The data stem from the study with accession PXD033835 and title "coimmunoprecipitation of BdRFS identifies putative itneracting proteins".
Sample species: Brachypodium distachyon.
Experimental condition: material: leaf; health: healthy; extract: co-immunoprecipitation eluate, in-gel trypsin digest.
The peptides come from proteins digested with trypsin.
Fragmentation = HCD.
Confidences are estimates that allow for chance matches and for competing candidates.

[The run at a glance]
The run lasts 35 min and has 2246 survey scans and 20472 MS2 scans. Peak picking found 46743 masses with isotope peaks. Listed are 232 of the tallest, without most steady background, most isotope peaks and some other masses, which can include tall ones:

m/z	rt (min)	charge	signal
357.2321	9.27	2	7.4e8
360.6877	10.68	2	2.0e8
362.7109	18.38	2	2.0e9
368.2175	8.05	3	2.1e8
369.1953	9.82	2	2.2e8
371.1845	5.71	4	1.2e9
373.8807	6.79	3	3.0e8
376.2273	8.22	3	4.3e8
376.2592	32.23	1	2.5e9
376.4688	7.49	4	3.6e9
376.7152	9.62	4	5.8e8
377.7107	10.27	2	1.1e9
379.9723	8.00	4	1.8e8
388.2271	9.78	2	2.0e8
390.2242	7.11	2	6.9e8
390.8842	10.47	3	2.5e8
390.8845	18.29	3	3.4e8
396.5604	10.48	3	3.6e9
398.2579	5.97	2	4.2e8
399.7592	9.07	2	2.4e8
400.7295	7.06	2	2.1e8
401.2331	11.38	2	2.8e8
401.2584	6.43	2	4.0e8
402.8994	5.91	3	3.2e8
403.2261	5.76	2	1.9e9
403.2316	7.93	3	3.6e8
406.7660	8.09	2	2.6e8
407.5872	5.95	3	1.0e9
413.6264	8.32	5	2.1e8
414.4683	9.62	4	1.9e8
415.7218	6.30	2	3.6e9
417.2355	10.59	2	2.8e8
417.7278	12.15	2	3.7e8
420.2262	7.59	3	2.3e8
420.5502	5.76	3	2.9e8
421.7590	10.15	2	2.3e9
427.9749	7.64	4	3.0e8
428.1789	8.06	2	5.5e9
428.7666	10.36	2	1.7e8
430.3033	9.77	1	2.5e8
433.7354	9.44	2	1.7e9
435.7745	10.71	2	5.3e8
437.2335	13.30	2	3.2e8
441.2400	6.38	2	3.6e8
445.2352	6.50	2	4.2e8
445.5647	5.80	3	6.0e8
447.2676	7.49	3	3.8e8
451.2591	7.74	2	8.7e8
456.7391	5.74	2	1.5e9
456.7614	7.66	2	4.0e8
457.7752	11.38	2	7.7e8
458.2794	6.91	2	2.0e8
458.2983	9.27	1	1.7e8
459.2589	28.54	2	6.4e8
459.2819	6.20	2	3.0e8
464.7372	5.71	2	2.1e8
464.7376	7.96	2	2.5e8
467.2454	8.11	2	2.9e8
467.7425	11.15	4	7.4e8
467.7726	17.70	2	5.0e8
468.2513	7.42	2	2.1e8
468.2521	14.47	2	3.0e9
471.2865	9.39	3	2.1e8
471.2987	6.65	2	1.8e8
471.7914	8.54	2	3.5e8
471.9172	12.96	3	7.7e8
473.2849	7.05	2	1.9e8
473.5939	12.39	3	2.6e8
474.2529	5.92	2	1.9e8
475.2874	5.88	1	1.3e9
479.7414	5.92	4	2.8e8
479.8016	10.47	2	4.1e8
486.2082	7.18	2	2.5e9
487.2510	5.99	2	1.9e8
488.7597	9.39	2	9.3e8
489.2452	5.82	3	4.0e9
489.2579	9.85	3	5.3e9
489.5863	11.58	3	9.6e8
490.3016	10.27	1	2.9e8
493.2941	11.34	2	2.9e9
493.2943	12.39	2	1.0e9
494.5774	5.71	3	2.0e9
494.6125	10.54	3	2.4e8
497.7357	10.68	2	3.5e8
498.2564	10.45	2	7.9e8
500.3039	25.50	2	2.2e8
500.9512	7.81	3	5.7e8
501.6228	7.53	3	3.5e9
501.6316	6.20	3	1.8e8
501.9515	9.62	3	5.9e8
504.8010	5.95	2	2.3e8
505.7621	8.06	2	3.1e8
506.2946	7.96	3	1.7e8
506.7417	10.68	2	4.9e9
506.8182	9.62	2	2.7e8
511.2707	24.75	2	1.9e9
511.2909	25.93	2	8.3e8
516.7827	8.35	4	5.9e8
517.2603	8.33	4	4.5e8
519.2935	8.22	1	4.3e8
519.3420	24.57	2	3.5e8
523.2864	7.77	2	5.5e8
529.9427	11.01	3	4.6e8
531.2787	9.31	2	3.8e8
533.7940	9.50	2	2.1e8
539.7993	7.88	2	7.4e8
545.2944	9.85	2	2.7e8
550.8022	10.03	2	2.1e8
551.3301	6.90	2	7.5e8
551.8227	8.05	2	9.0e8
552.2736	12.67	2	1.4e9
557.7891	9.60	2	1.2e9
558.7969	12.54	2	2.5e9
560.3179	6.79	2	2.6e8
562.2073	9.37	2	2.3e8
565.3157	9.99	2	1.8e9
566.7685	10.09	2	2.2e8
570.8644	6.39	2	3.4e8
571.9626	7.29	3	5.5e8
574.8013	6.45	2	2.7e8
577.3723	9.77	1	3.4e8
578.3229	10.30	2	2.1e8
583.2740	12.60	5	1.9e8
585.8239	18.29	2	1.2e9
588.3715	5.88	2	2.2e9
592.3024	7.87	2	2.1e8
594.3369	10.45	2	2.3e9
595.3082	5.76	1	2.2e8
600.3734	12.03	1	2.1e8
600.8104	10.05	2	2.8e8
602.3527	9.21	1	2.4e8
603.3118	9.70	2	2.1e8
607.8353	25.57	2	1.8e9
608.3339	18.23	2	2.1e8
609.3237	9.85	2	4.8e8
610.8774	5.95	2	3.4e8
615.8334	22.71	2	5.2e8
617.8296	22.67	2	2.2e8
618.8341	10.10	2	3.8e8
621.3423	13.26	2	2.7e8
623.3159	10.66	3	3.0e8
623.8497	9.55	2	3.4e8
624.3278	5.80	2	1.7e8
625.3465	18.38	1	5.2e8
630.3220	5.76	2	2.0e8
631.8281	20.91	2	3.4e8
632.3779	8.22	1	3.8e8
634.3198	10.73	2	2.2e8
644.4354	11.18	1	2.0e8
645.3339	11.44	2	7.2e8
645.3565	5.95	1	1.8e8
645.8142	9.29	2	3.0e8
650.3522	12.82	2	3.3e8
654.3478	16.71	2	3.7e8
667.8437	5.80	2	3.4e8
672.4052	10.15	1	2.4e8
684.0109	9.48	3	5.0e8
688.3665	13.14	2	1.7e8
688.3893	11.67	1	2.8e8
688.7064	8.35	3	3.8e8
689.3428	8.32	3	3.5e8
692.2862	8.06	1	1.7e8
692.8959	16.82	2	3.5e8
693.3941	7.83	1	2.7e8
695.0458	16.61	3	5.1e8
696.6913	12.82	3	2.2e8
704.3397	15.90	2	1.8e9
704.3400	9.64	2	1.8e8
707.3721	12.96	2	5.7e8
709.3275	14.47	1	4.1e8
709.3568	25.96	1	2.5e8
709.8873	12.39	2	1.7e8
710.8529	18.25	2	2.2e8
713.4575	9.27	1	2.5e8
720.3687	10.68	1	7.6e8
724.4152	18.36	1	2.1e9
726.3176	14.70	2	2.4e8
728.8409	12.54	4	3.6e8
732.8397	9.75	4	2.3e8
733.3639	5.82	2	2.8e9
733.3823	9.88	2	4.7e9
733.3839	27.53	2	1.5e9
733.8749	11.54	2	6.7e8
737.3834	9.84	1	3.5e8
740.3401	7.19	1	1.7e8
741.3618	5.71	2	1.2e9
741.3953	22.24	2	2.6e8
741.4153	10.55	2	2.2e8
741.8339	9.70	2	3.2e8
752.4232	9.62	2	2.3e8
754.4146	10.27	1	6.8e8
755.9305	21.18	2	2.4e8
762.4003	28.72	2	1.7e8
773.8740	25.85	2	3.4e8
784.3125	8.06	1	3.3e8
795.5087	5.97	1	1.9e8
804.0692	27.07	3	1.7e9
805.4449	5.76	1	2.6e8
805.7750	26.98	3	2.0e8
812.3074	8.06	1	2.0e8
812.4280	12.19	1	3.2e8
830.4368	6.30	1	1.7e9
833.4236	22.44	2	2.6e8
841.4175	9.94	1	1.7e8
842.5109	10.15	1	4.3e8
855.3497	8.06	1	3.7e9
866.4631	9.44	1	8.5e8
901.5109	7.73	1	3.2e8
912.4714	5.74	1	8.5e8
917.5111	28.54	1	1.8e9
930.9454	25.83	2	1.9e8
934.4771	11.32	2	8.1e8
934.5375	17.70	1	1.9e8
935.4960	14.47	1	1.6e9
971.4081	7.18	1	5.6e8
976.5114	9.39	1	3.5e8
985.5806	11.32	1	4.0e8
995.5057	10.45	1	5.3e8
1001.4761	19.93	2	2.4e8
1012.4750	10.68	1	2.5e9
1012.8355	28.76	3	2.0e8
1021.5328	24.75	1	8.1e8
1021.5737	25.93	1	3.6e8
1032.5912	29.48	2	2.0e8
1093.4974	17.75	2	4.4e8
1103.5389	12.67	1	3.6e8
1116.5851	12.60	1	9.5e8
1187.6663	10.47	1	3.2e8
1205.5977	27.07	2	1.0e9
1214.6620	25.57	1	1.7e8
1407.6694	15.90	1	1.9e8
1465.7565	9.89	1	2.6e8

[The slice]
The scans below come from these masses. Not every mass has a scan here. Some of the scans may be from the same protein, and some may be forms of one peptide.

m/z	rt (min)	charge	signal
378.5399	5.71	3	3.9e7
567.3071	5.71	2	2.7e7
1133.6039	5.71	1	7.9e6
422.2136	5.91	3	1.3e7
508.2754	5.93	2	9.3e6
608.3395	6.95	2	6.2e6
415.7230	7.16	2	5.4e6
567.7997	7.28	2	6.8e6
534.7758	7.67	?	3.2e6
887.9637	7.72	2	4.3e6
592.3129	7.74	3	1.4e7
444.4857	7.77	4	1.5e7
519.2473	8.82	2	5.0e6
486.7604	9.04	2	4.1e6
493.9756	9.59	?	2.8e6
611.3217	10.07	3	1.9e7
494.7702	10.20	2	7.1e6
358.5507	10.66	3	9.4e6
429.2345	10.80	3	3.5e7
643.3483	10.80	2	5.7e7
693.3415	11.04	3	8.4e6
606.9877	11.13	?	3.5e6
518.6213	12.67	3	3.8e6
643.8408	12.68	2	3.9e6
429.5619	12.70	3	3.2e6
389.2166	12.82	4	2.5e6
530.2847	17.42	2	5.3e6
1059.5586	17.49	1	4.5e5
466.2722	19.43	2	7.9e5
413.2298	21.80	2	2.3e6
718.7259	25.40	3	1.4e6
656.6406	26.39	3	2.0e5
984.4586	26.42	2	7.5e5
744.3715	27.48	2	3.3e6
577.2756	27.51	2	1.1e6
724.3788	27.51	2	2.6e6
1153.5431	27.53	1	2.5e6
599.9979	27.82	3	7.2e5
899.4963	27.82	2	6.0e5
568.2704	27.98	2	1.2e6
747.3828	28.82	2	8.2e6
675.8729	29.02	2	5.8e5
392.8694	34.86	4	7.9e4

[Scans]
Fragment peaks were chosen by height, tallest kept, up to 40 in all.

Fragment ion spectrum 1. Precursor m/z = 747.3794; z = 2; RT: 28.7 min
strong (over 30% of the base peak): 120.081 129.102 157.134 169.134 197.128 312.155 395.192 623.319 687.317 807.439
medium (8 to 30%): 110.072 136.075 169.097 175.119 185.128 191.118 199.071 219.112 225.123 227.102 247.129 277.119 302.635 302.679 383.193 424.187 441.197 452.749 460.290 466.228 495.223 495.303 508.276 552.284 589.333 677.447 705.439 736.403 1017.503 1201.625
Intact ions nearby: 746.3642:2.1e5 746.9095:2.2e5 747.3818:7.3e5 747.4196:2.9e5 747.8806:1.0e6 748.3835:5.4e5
Peaks accounted for: 247.129 y2, 687.317 y6, 185.128 b2, 460.290 b4, 589.333 b5, 736.403 b6, 807.439 b7, 452.749 b8²⁺, 157.134 a2, 312.155 int. PVD, 383.193 int. APVD, 424.187 int. FEF, 441.197 int. PVDT(+27.99), 495.223 int. FEFA, 552.284 int. KFEF, 120.081 immonium F
Hits: {"AIKFEFAPVDT(+27.99)ID": "85%"}

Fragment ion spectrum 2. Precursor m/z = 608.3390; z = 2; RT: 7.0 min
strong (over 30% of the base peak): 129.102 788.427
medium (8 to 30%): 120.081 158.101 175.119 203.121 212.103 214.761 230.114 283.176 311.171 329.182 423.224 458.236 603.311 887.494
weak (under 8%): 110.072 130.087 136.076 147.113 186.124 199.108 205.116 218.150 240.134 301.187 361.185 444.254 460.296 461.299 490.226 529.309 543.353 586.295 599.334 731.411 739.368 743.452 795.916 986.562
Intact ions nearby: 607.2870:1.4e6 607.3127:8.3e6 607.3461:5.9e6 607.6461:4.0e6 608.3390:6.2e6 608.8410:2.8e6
Peaks accounted for: 175.119 y1, 361.185 y3, 490.226 y4, 603.311 y5, 731.411 y6, 788.427 y7, 887.494 y8, 444.254 y8²⁺, 986.562 y9, 230.114 b3, 329.182 b4, 212.103 b3-H2O, 311.171 b4-H2O, 301.187 a4, 599.334 precursor-H2O²⁺
Hits: {"AGTVVGKLEGER": "99%"}

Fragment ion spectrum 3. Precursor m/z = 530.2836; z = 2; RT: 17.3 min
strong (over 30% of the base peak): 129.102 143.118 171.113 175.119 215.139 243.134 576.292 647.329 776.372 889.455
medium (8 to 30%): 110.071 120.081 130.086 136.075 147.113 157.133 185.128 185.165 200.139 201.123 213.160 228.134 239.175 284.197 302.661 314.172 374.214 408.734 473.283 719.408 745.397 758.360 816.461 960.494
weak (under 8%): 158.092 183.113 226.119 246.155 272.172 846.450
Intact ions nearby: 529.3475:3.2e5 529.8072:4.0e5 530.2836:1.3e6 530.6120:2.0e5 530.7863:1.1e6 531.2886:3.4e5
Peaks accounted for: 175.119 y1, 246.155 y2, 374.214 y3, 473.283 y4, 576.292 y5, 647.329 y6, 776.372 y7, 889.455 y8, 960.494 y9, 171.113 b2, 284.197 b3, 158.092 y1-NH3, 758.360 y7-H2O, 143.118 a2, 157.133 int. AL-CO, 185.128 int. AL, 200.139 int. VQ-CO, 215.139 int. LE-CO, 228.134 int. VQ, 243.134 int. LE, 314.172 int. ALE
Hits: {"VALEACVQAR": "99%"}

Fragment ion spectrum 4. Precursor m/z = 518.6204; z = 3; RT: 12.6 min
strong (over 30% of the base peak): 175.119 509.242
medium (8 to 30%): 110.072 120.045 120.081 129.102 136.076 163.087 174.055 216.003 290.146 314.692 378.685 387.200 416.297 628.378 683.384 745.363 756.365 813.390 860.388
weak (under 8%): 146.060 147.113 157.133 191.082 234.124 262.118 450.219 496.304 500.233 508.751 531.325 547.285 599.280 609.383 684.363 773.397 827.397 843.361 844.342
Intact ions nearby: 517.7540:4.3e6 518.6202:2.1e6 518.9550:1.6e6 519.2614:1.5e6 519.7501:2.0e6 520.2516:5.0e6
Peaks accounted for: 175.119 y1, 416.297 y3, 531.325 y4, 628.378 y5, 314.692 y5²⁺, 813.390 b7, 157.133 a2, 110.072 immonium H, 136.076 immonium Y
Hits: {"ALQHYAELPDIKR": "90%"}

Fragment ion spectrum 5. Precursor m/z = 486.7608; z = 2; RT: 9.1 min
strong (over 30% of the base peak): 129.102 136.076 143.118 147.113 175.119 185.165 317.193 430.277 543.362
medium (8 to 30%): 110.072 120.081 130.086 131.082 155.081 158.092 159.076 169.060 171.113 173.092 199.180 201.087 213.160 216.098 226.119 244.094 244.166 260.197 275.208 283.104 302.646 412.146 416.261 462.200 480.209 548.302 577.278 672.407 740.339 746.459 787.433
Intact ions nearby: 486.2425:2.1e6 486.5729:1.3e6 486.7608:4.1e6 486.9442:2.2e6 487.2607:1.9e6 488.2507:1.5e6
Peaks accounted for: 317.193 y3, 430.277 y4, 543.362 y5, 672.407 y6, 169.060 b2-H2O, 283.104 b3-H2O, 412.146 b4-H2O, 159.076 a2
Hits: {"EGNEIIRAA": "99%"}

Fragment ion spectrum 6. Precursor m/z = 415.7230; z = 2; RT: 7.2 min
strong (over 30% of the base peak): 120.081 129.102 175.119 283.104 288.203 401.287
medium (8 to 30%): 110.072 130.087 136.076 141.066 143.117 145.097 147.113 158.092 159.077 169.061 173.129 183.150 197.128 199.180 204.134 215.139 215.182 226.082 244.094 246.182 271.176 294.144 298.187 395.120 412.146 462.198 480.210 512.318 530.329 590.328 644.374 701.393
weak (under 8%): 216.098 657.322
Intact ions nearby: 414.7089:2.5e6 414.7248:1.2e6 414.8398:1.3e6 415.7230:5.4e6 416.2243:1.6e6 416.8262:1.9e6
Relative to scan 5, this peptide measures about 142.08 Da lighter. Shifted by that mass: scan 5's y3 to 175.119 (y1 here), y4 to 288.203 (y2 here), y5 to 401.287 (y3 here), y6 to 530.329 (y4 here).
Peaks accounted for: 175.119 y1, 288.203 y2, 401.287 y3, 530.329 y4, 644.374 y5, 701.393 y6, 158.092 y1-NH3, 271.176 y2-NH3, 512.318 y4-H2O, 169.061 b2-H2O, 283.104 b3-H2O, 412.146 b4-H2O, 159.077 a2, 216.098 int. NE-CO, 226.082 int. NE-H2O, 244.094 int. NE
Hits: {"EGNEIIR": "99%"}

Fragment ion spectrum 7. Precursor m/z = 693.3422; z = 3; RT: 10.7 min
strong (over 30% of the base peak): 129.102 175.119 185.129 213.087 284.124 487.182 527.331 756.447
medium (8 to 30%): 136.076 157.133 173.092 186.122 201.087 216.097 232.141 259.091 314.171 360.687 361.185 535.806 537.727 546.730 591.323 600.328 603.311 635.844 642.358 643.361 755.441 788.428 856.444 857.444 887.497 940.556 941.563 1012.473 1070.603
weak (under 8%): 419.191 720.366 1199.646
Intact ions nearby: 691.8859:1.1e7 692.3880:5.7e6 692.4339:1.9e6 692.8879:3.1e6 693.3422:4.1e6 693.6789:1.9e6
Peaks accounted for: 175.119 y1, 361.185 y3, 603.311 y5, 788.428 y7, 887.497 y8, 546.730 b11²⁺, 537.727 b11-H2O²⁺
Hits: {"MS(+27.99)GGDHIHAGTVVGKLEGER": "20%", "MSGGDHIHAGT(+27.99)VVGKLEGER": "15%"}
Too few site-determining ions to place the modification firmly.

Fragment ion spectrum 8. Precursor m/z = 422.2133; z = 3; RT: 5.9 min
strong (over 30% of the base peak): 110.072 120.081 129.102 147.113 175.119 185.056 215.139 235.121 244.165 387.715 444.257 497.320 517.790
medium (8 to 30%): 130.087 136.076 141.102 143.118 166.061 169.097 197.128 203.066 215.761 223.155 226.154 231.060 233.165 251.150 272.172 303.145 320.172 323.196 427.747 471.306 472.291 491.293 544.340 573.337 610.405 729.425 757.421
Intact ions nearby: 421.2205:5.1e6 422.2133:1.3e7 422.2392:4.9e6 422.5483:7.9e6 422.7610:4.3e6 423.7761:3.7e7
Peaks accounted for: 175.119 y1, 323.196 y5²⁺, 387.715 y6²⁺, 444.257 y7²⁺, 517.790 y8²⁺, 231.060 b2, 203.066 a2, 120.081 immonium F
Hits: {"DDFIEKDRAR": "99%"}

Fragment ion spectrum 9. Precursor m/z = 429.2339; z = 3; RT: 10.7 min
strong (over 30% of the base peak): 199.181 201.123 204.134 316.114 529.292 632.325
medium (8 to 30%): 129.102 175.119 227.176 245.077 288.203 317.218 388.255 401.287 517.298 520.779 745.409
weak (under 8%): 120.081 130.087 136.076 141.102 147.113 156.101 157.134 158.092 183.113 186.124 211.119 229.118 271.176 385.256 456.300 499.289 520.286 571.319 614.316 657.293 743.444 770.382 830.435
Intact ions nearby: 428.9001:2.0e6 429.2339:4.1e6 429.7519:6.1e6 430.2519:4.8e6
Relative to scan 6, this peptide measures about 455.25 Da heavier. Recurring here: scan 6's y1, y2 and y3.
Peaks accounted for: 175.119 y1, 288.203 y2, 401.287 y3, 830.435 y7, 529.292 y9²⁺, 229.118 b2, 158.092 y1-NH3, 271.176 y2-NH3, 520.286 y9-H2O²⁺, 520.779 y9-NH3²⁺, 201.123 a2
Hits: {"DLAREGNEIIR": "99%"}
Looks chimeric with: LIDEALGK/2 at m/z 429.75, with 147.113 y1, 204.134 y2, 227.176 b2, 317.218 y3, 388.255 y4, 517.298 y5, 632.325 y6, 745.409 y7

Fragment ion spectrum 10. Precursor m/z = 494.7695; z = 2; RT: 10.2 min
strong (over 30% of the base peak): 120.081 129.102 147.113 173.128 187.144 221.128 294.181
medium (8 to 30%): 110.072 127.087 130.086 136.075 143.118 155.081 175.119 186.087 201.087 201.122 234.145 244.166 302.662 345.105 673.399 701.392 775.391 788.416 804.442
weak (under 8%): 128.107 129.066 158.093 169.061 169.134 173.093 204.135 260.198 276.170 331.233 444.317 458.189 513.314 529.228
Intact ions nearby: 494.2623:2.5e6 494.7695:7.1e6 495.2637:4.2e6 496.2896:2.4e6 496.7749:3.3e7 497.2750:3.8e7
Peaks accounted for: 147.113 y1, 260.198 y2, 331.233 y3, 444.317 y4, 673.399 y6, 788.416 y7, 201.122 b2, 129.102 y1-H2O, 130.086 y1-NH3, 173.128 a2, 345.105 int. DND, 458.189 int. DNDL
Hits: {"TVDNDLALK": "95%"}

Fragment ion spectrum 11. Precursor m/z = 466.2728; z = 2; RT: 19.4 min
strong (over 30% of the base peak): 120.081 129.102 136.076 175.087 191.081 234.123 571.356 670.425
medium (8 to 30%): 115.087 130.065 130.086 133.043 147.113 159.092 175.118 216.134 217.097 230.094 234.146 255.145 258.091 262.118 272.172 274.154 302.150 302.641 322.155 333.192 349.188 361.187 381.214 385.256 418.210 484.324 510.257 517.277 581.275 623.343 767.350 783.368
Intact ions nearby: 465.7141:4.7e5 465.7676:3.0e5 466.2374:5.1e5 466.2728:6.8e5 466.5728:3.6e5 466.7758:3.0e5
Peaks accounted for: 175.118 y1, 272.172 y2, 385.256 y3, 484.324 y4, 571.356 y5, 670.425 y6, 262.118 b2, 361.187 b3, 255.145 y2-NH3, 234.123 a2, 333.192 a3, 120.081 immonium F
Hits: {"NFVSVIPR": "99%"}

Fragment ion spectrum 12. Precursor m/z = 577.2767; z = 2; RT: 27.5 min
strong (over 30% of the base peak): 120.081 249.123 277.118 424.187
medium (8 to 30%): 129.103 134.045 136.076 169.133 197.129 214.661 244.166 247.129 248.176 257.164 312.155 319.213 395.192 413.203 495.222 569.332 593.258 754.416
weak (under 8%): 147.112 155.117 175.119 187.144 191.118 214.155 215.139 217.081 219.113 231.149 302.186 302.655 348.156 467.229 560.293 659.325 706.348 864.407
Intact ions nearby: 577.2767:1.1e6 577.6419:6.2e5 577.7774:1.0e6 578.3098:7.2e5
Peaks accounted for: 134.045 y1, 247.129 y2, 659.325 y6, 277.118 b2, 424.187 b3, 495.222 b4, 249.123 a2, 467.229 a4, 169.133 int. PV-CO, 187.144 int. TI-CO, 191.118 int. FA-CO, 197.129 int. PV, 215.139 int. TI, 217.081 int. DT, 219.113 int. FA, 312.155 int. PVD, 348.156 int. EFA, 413.203 int. PVDT, 120.081 immonium F
Hits: {"FEFAPVDTID": "99%"}

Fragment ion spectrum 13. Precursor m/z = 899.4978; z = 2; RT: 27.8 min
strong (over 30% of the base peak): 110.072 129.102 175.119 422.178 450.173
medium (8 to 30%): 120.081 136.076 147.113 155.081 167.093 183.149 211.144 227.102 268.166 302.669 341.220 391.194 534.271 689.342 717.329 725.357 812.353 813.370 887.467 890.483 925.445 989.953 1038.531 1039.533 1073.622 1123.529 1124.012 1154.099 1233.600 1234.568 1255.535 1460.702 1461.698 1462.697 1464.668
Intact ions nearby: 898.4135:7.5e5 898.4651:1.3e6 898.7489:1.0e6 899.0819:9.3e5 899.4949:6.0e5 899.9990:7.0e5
Peaks accounted for: 175.119 y1, 391.194 y3, 1073.622 y9, 155.081 b2, 268.166 b3, 725.357 b7, 890.483 precursor-H2O²⁺
Hits: {"GPIREGDILTLLESER": "90%"}

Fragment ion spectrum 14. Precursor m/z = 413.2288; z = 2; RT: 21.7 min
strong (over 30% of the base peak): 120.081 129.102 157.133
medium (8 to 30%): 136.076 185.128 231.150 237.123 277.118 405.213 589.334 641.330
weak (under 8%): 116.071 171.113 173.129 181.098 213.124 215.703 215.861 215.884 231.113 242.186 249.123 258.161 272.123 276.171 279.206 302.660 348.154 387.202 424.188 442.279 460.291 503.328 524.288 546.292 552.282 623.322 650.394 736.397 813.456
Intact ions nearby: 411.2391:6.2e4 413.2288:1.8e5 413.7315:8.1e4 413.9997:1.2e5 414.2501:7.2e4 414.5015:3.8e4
Compared with scan 1, this peptide measures about 668.30 Da lighter. Recurring here: that scan's b2, b4, b5 and b6.
Peaks accounted for: 237.123 y2, 641.330 y5, 185.128 b2, 460.291 b4, 589.334 b5, 736.397 b6, 348.154 y3-H2O, 623.322 y5-H2O, 442.279 b4-H2O, 157.133 a2, 242.186 int. IK, 249.123 int. FE-CO, 276.171 int. KF, 277.118 int. FE, 387.202 int. KFE-H2O, 405.213 int. KFE, 424.188 int. FEF, 552.282 int. KFEF, 120.081 immonium F
Hits: {"AIKFEFA": "90%"}

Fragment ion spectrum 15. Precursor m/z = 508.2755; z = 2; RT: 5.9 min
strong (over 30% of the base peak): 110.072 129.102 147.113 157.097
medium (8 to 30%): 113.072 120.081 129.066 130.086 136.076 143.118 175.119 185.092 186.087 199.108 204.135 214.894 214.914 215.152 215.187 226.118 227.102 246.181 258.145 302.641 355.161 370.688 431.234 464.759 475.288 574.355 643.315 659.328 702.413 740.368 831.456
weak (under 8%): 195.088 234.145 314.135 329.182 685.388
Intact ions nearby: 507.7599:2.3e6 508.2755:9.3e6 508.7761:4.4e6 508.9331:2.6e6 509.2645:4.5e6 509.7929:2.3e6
Peaks accounted for: 147.113 y1, 246.181 y2, 475.288 y5, 574.355 y6, 702.413 y7, 831.456 y8, 464.759 y9²⁺, 185.092 b2, 314.135 b3, 129.102 y1-H2O, 130.086 y1-NH3, 685.388 y7-NH3, 157.097 a2, 258.145 int. VSA, 329.182 int. VSAA, 355.161 int. PEQ
Hits: {"SPEQVSAAVK": "99%"}

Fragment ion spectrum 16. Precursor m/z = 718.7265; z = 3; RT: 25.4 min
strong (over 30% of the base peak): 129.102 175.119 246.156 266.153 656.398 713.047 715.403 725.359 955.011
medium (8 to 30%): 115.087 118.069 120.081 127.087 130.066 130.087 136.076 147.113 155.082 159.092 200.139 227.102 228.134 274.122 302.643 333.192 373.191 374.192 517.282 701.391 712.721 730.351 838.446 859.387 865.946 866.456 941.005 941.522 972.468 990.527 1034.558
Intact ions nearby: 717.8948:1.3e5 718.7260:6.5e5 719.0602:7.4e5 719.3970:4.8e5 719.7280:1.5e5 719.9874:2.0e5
Against scan 13, the neutral mass is about 356.18 Da heavier. Recurring here: that scan's b2, b7 and y1.
Peaks accounted for: 175.119 y1, 246.156 y2, 266.153 y4²⁺, 374.192 y6²⁺, 715.403 y12²⁺, 865.946 y15²⁺, 155.082 b2, 725.359 b7, 838.446 b8, 955.011 b17²⁺, 990.527 b18²⁺, 730.351 y6-NH3, 859.387 y7-NH3, 972.468 y8-NH3, 1034.558 b10-H2O, 127.087 a2, 712.721 precursor-H2O³⁺, 713.047 precursor-NH3³⁺, 866.456 y15²⁺ isotope
Hits: {"GPIREGDILTLLESEREAR": "90%"}

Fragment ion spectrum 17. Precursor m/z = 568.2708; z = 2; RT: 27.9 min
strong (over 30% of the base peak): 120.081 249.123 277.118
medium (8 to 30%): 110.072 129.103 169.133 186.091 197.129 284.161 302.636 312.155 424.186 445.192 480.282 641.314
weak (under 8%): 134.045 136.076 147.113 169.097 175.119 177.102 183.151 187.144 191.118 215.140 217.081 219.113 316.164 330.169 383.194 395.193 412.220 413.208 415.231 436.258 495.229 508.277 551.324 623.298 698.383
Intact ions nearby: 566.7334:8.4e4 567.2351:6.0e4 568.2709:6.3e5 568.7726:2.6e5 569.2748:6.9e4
Compared with scan 12, the neutral mass is about 18.01 Da lighter. Shared peaks include scan 12's b2, b3, b4 and y1. Moved by the same mass: scan 12's y6 to 641.314.
Peaks accounted for: 134.045 y1, 330.169 y3, 445.192 y4, 641.314 y6, 277.118 b2, 424.186 b3, 495.229 b4, 312.155 y3-H2O, 623.298 y6-H2O, 249.123 a2, 169.097 int. AP, 169.133 int. PV-CO, 191.118 int. FA-CO, 197.129 int. PV, 219.113 int. FA, 316.164 int. FAP, 383.194 int. APVD, 395.193 int. PVDT(-18.01), 415.231 int. FAPV, 508.277 int. PVDT(-18.01)I, 120.081 immonium F
Hits: {"FEFAPVDT(-18.01)ID": "50%", "FEFAPVD(-18.01)TID": "20%", "FEFAPVDTID(-18.01)": "15%"}
Too few site-determining ions to place the modification firmly.

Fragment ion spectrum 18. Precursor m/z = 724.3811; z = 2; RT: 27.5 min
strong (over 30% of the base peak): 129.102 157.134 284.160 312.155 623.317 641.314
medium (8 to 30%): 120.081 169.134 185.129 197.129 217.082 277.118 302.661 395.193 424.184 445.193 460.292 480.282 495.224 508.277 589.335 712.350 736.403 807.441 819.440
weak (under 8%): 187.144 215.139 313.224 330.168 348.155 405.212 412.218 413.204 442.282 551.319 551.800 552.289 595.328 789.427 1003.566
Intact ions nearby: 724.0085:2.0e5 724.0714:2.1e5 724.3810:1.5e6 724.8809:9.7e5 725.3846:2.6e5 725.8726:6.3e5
Peaks accounted for: 330.168 y3, 445.193 y4, 641.314 y6, 712.350 y7, 185.129 b2, 313.224 b3, 460.292 b4, 589.335 b5, 736.403 b6, 807.441 b7, 1003.566 b9, 312.155 y3-H2O, 623.317 y11-H2O²⁺, 442.282 b4-H2O, 789.427 b7-H2O, 157.134 a2, 169.134 int. PV-CO, 187.144 int. TI-CO, 197.129 int. PV, 215.139 int. TI, 217.082 int. DT, 277.118 int. FE, 348.155 int. EFA, 405.212 int. KFE, 413.204 int. PVDT, 424.184 int. FEF, 495.224 int. FEFA, 120.081 immonium F
Hits: {"AIKFEFAPVDTID(-18.01)": "50%", "AIKFEFAPVDT(-18.01)ID": "25%", "AIKFEFAPVD(-18.01)TID": "15%"}
Too few site-determining ions to place the modification firmly.

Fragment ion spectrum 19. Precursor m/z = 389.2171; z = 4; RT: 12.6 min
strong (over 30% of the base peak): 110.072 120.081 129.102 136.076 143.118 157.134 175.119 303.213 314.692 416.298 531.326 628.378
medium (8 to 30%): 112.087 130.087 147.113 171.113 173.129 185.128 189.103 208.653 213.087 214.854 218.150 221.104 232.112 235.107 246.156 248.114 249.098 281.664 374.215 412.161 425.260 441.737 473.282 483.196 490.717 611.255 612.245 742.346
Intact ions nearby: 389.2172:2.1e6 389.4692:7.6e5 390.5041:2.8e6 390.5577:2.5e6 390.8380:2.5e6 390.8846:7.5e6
The same neutral mass as scan 4, at another charge and at about the same time. The peaks in common include scan 4's y1, y3, y4, y5 and y5²⁺.
Peaks accounted for: 175.119 y1, 303.213 y2, 416.298 y3, 208.653 y3²⁺, 531.326 y4, 628.378 y5, 314.692 y5²⁺, 185.128 b2, 157.134 a2, 213.087 int. PD, 235.107 int. YA, 110.072 immonium H, 112.087 immonium R-NH3, 136.076 immonium Y
Hits: {"ALQHYAELPDIKR": "99%"}

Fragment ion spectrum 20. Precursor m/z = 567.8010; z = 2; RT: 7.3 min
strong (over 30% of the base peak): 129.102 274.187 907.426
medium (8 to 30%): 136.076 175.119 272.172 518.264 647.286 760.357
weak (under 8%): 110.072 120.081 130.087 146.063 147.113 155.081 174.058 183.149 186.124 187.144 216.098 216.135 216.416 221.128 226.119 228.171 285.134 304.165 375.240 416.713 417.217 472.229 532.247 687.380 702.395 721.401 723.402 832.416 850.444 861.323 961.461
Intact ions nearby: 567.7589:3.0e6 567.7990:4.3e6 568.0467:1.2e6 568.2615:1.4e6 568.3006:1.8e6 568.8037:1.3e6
Peaks accounted for: 175.119 y1, 417.217 y3, 532.247 y4, 760.357 y6, 907.426 y7, 518.264 y8²⁺, 228.171 b2, 375.240 b3, 472.229 b8-NH3²⁺, 120.081 immonium F
Hits: {"VKFLDDQNR": "99%"}

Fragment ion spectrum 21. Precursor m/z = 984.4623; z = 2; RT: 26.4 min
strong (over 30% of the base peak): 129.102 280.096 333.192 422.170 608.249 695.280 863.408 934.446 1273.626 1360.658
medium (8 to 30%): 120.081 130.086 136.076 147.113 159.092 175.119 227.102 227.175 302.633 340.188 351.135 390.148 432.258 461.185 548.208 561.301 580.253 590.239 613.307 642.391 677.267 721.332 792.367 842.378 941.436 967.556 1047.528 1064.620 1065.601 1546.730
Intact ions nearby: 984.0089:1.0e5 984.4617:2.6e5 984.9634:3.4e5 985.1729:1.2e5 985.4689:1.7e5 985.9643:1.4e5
Peaks accounted for: 147.113 y1, 333.192 y2, 432.258 y3, 561.301 y4, 721.332 y5, 792.367 y6, 863.408 y7, 934.446 y8, 1047.528 y9, 1273.626 y11, 1360.658 y12, 1546.730 y13, 422.170 b4, 608.249 b5, 695.280 b6, 461.185 b8²⁺, 129.102 y1-H2O, 130.086 y1-NH3, 590.239 b5-H2O, 677.267 b6-H2O, 580.253 b11-NH3²⁺, 227.102 int. PE, 280.096 int. C(+47.98)K, 340.188 int. PEL, 351.135 int. AC(+47.98)K, 159.092 immonium W
Hits: {"AAC(+47.98)KWSPELAAAC(+57.02)EVWK": "85%"}

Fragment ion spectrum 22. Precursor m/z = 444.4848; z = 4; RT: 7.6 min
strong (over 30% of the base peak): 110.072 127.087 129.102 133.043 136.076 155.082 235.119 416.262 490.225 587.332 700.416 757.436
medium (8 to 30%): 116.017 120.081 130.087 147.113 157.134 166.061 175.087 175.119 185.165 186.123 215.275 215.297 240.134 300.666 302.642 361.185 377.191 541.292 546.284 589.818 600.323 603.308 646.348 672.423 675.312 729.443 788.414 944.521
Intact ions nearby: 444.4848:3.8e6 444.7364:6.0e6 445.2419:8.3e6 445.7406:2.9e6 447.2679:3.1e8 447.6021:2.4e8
Relative to scan 2, this peptide measures about 559.25 Da heavier. Recurring here: that scan's y1, y3, y4 and y5.
Peaks accounted for: 175.119 y1, 361.185 y3, 490.225 y4, 603.308 y5, 110.072 immonium H
Hits: {"GDHIHAGTVVGKLEGER": "90%"}

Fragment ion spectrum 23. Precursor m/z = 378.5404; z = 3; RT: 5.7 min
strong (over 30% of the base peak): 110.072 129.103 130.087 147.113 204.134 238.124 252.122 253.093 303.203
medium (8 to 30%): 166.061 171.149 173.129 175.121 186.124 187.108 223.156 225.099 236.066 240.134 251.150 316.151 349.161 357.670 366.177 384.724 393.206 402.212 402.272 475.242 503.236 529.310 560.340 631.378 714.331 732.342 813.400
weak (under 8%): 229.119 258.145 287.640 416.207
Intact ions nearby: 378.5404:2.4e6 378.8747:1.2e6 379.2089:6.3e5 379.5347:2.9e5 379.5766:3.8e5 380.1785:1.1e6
Peaks accounted for: 147.113 y1, 204.134 y2, 303.203 y3, 402.272 y4, 560.340 y6, 631.378 y7, 384.724 y8²⁺, 253.093 b2, 366.177 b3, 503.236 b4, 252.122 b4²⁺, 287.640 b5²⁺, 316.151 b6²⁺, 732.342 b7, 416.207 b8²⁺, 129.103 y1-H2O, 130.087 y1-NH3, 186.124 y2-H2O, 187.108 y2-NH3, 714.331 b7-H2O, 357.670 b7-H2O²⁺, 813.400 b8-H2O, 225.099 a2, 475.242 a4, 223.156 int. HI-CO, 240.134 int. GTV-H2O, 251.150 int. HI, 258.145 int. GTV, 110.072 immonium H
Hits: {"DHIHAGTVVGK": "99%"}

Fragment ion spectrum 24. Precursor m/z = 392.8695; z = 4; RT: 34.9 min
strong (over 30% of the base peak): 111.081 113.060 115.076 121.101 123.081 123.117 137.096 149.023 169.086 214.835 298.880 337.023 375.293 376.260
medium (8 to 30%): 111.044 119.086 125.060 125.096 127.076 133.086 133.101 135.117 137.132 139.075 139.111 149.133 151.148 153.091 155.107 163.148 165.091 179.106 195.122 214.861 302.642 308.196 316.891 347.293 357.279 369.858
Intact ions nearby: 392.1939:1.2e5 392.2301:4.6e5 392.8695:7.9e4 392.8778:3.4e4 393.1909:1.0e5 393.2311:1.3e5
Peaks accounted for: nothing assigned
Hits: unassigned

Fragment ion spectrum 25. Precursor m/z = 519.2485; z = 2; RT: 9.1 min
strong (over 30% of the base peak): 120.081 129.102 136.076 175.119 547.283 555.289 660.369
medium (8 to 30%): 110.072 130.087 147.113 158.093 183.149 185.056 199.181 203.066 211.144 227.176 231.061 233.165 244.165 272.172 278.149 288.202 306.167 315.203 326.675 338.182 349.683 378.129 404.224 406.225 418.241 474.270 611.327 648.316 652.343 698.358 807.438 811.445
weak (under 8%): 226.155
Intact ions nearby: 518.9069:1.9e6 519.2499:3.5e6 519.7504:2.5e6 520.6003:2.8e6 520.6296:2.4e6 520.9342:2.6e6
Compared with scan 8, the neutral mass is about 227.14 Da lighter. The peaks in common include that scan's b2 and y1. Moved by the same mass, divided by the ion's charge: scan 8's y8²⁺ to 404.224 (y6²⁺ here).
Peaks accounted for: 175.119 y1, 418.241 y3, 547.283 y4, 660.369 y5, 807.438 y6, 404.224 y6²⁺, 231.061 b2, 378.129 b3, 158.093 y1-NH3, 203.066 a2, 120.081 immonium F
Hits: {"DDFIEKDR": "99%"}

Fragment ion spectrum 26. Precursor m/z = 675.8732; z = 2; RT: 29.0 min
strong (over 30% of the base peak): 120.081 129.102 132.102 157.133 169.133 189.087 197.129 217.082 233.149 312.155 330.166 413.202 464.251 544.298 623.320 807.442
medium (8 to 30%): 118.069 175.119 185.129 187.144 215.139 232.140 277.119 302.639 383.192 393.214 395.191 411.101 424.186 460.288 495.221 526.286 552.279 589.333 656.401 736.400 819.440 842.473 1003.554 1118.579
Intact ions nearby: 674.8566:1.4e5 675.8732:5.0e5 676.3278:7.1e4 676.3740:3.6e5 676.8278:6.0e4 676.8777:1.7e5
Against scan 14, this peptide measures about 525.29 Da heavier. Recurring here: scan 14's b2, b4, b5 and b6.
Peaks accounted for: 132.102 y1, 233.149 y2, 544.298 y5, 185.129 b2, 460.288 b4, 589.333 b5, 736.400 b6, 807.442 b7, 1003.554 b9, 1118.579 b10, 215.139 y2-H2O, 330.166 y3-H2O, 526.286 y5-H2O, 157.133 a2, 312.155 int. PVD, 383.192 int. APVD, 413.202 int. PVDT, 424.186 int. FEF, 495.221 int. FEFA, 552.279 int. KFEF, 120.081 immonium F
Hits: {"AIKFEFAPVDTI": "99%"}

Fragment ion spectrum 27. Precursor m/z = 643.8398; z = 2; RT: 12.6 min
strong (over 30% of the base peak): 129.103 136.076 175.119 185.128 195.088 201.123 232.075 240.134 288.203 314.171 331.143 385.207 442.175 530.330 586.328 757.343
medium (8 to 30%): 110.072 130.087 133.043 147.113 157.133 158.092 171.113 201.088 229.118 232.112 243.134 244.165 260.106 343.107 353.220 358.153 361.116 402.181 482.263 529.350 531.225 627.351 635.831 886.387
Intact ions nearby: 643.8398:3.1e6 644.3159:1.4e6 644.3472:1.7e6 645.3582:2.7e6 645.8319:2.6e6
Against scan 9, this peptide measures about 0.99 Da heavier. The peaks in common include that scan's b2, y1 and y2.
Peaks accounted for: 175.119 y1, 288.203 y2, 530.330 y4, 586.328 y10²⁺, 229.118 b2, 757.343 b7, 886.387 b8, 158.092 y1-NH3, 627.351 y5-H2O, 314.171 y5-H2O²⁺, 201.123 a2
Hits: {"DLAREGN(+0.98)EIIR": "95%"}

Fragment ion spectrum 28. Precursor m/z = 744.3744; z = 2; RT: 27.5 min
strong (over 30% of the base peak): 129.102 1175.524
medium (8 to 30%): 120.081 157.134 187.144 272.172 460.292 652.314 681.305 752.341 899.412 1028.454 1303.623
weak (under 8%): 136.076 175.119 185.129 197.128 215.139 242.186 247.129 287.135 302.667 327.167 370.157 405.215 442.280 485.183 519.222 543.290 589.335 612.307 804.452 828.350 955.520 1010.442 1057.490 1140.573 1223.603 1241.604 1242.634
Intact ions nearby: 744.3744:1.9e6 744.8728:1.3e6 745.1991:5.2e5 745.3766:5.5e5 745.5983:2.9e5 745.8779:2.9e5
Relative to scan 1, the neutral mass is about 6.01 Da lighter. Recurring here: scan 1's b2, b4, b5 and y2. Moved by the same mass: scan 1's y6 to 681.305.
Peaks accounted for: 247.129 y2, 485.183 y4, 681.305 y6, 752.341 y7, 899.412 y8, 1028.454 y9, 1175.524 y10, 1303.623 y11, 652.314 y11²⁺, 185.129 b2, 460.292 b4, 589.335 b5, 1140.573 b10, 1010.442 y9-H2O, 442.280 b4-H2O, 1223.603 b11-H2O, 612.307 b11-H2O²⁺, 157.134 a2, 187.144 int. TI-CO, 197.128 int. PV, 215.139 int. TI, 242.186 int. IK, 405.215 int. KFE, 120.081 immonium F
Hits: {"AIKFEFAPVDTID with a sodium ion in place of a proton (+21.982 Da); the site is not settled": "90%"}

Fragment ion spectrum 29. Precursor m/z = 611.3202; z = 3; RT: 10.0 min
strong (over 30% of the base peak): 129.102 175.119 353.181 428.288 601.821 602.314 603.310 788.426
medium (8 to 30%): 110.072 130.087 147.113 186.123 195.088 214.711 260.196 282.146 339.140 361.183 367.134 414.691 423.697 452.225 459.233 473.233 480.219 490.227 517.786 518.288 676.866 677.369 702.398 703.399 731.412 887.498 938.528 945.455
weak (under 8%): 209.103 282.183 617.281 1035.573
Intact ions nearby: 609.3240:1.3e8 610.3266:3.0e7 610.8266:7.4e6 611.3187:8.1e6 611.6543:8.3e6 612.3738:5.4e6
Relative to scan 22, the neutral mass is about 57.03 Da heavier. Recurring here: scan 22's y1, y3, y4 and y5.
Peaks accounted for: 175.119 y1, 361.183 y3, 490.227 y4, 603.310 y5, 731.412 y6, 788.426 y7, 887.498 y8, 676.866 y13²⁺, 367.134 b4, 480.219 b5, 617.281 b6, 423.697 b9²⁺, 945.455 b10, 473.233 b10²⁺, 414.691 b9-H2O²⁺, 339.140 a4, 452.225 a5, 110.072 immonium H, 677.369 y13²⁺ isotope
Hits: {"GGDHIHAGTVVGKLEGER": "99%"}

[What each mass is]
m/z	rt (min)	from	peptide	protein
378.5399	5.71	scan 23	DHIHAGTVVGK	rbcL
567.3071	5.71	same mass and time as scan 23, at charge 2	DHIHAGTVVGK	rbcL
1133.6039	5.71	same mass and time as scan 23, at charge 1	DHIHAGTVVGK	rbcL
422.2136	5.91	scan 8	DDFIEKDRAR	rbcL
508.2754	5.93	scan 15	SPEQVSAAVK	Clathrin heavy chain (I1INY7)
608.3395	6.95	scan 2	AGTVVGKLEGER	rbcL
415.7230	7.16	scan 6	EGNEIIR	rbcL
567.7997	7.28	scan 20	VKFLDDQNR	40S ribosomal protein S28 (I1HW13)
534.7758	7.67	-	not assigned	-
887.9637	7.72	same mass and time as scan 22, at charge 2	GDHIHAGTVVGKLEGER	rbcL
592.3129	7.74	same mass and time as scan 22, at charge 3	GDHIHAGTVVGKLEGER	rbcL
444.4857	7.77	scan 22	GDHIHAGTVVGKLEGER	rbcL
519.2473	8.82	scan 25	DDFIEKDR	rbcL
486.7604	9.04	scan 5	EGNEIIRAA	rbcL
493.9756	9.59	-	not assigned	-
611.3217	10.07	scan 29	GGDHIHAGTVVGKLEGER	rbcL
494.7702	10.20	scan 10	TVDNDLALK	Clathrin heavy chain (I1INY7)
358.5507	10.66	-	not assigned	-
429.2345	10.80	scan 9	DLAREGNEIIR	rbcL
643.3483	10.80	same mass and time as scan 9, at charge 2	DLAREGNEIIR	rbcL
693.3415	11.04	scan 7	MS(+27.99)GGDHIHAGTVVGKLEGER (only a guess)	rbcL, if the peptide is right
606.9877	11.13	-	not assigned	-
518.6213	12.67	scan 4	ALQHYAELPDIKR	Clathrin heavy chain (I1INY7)
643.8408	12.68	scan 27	DLAREGN(+0.98)EIIR	rbcL
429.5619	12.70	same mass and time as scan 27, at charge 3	DLAREGN(+0.98)EIIR	rbcL
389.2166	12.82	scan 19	ALQHYAELPDIKR	Clathrin heavy chain (I1INY7)
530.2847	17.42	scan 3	VALEACVQAR	rbcL
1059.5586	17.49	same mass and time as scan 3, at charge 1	VALEACVQAR	rbcL
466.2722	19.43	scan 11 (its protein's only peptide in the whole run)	NFVSVIPR	NAD(P)-binding domain-containing protein (I1H5E3) (rests on one peptide)
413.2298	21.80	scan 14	AIKFEFA	rbcL
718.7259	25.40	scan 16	GPIREGDILTLLESEREAR	40S ribosomal protein S28 (I1HW13)
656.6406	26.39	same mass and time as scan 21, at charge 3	AAC(+47.98)KWSPELAAAC(+57.02)EVWK	rbcL
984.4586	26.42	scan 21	AAC(+47.98)KWSPELAAAC(+57.02)EVWK	rbcL
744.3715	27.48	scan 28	AIKFEFAPVDTID and a sodium ion in place of a proton (+21.982 Da), position not fixed by the fragments	rbcL
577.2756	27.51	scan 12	FEFAPVDTID	rbcL
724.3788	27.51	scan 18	AIKFEFAPVDTID(-18.01) (site uncertain)	rbcL
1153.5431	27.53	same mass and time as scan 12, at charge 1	FEFAPVDTID	rbcL
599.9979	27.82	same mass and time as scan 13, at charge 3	GPIREGDILTLLESER	40S ribosomal protein S28 (I1HW13)
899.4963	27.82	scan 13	GPIREGDILTLLESER	40S ribosomal protein S28 (I1HW13)
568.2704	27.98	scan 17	FEFAPVDT(-18.01)ID (site uncertain)	rbcL
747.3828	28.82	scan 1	AIKFEFAPVDT(+27.99)ID	rbcL
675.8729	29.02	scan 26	AIKFEFAPVDTI	rbcL
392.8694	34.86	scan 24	not assigned	-

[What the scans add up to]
- Scans 1, 2, 3, 5, 6, 8, 9, 12, 14, 17, 18, 21, 22, 23, 25, 26, 27, 28 and 29: 15 peptides of Ribulose bisphosphate carboxylase large chain (rbcL, B3TN59). These scans cover residues 322-339, 351-360, 422-431 and 436-476 of its 476 residues. Scan 7 may belong here too.
- Scans 4, 10, 15 and 19: 3 peptides of Clathrin heavy chain (LOC100841671, I1INY7). These scans cover residues 483-491, 641-653 and 999-1008 of its 1708 residues.
- Scans 13, 16 and 20: 3 peptides of 40S ribosomal protein S28 (LOC104584494, I1HW13). These scans cover residues 28-36 and 44-62 of its 65 residues.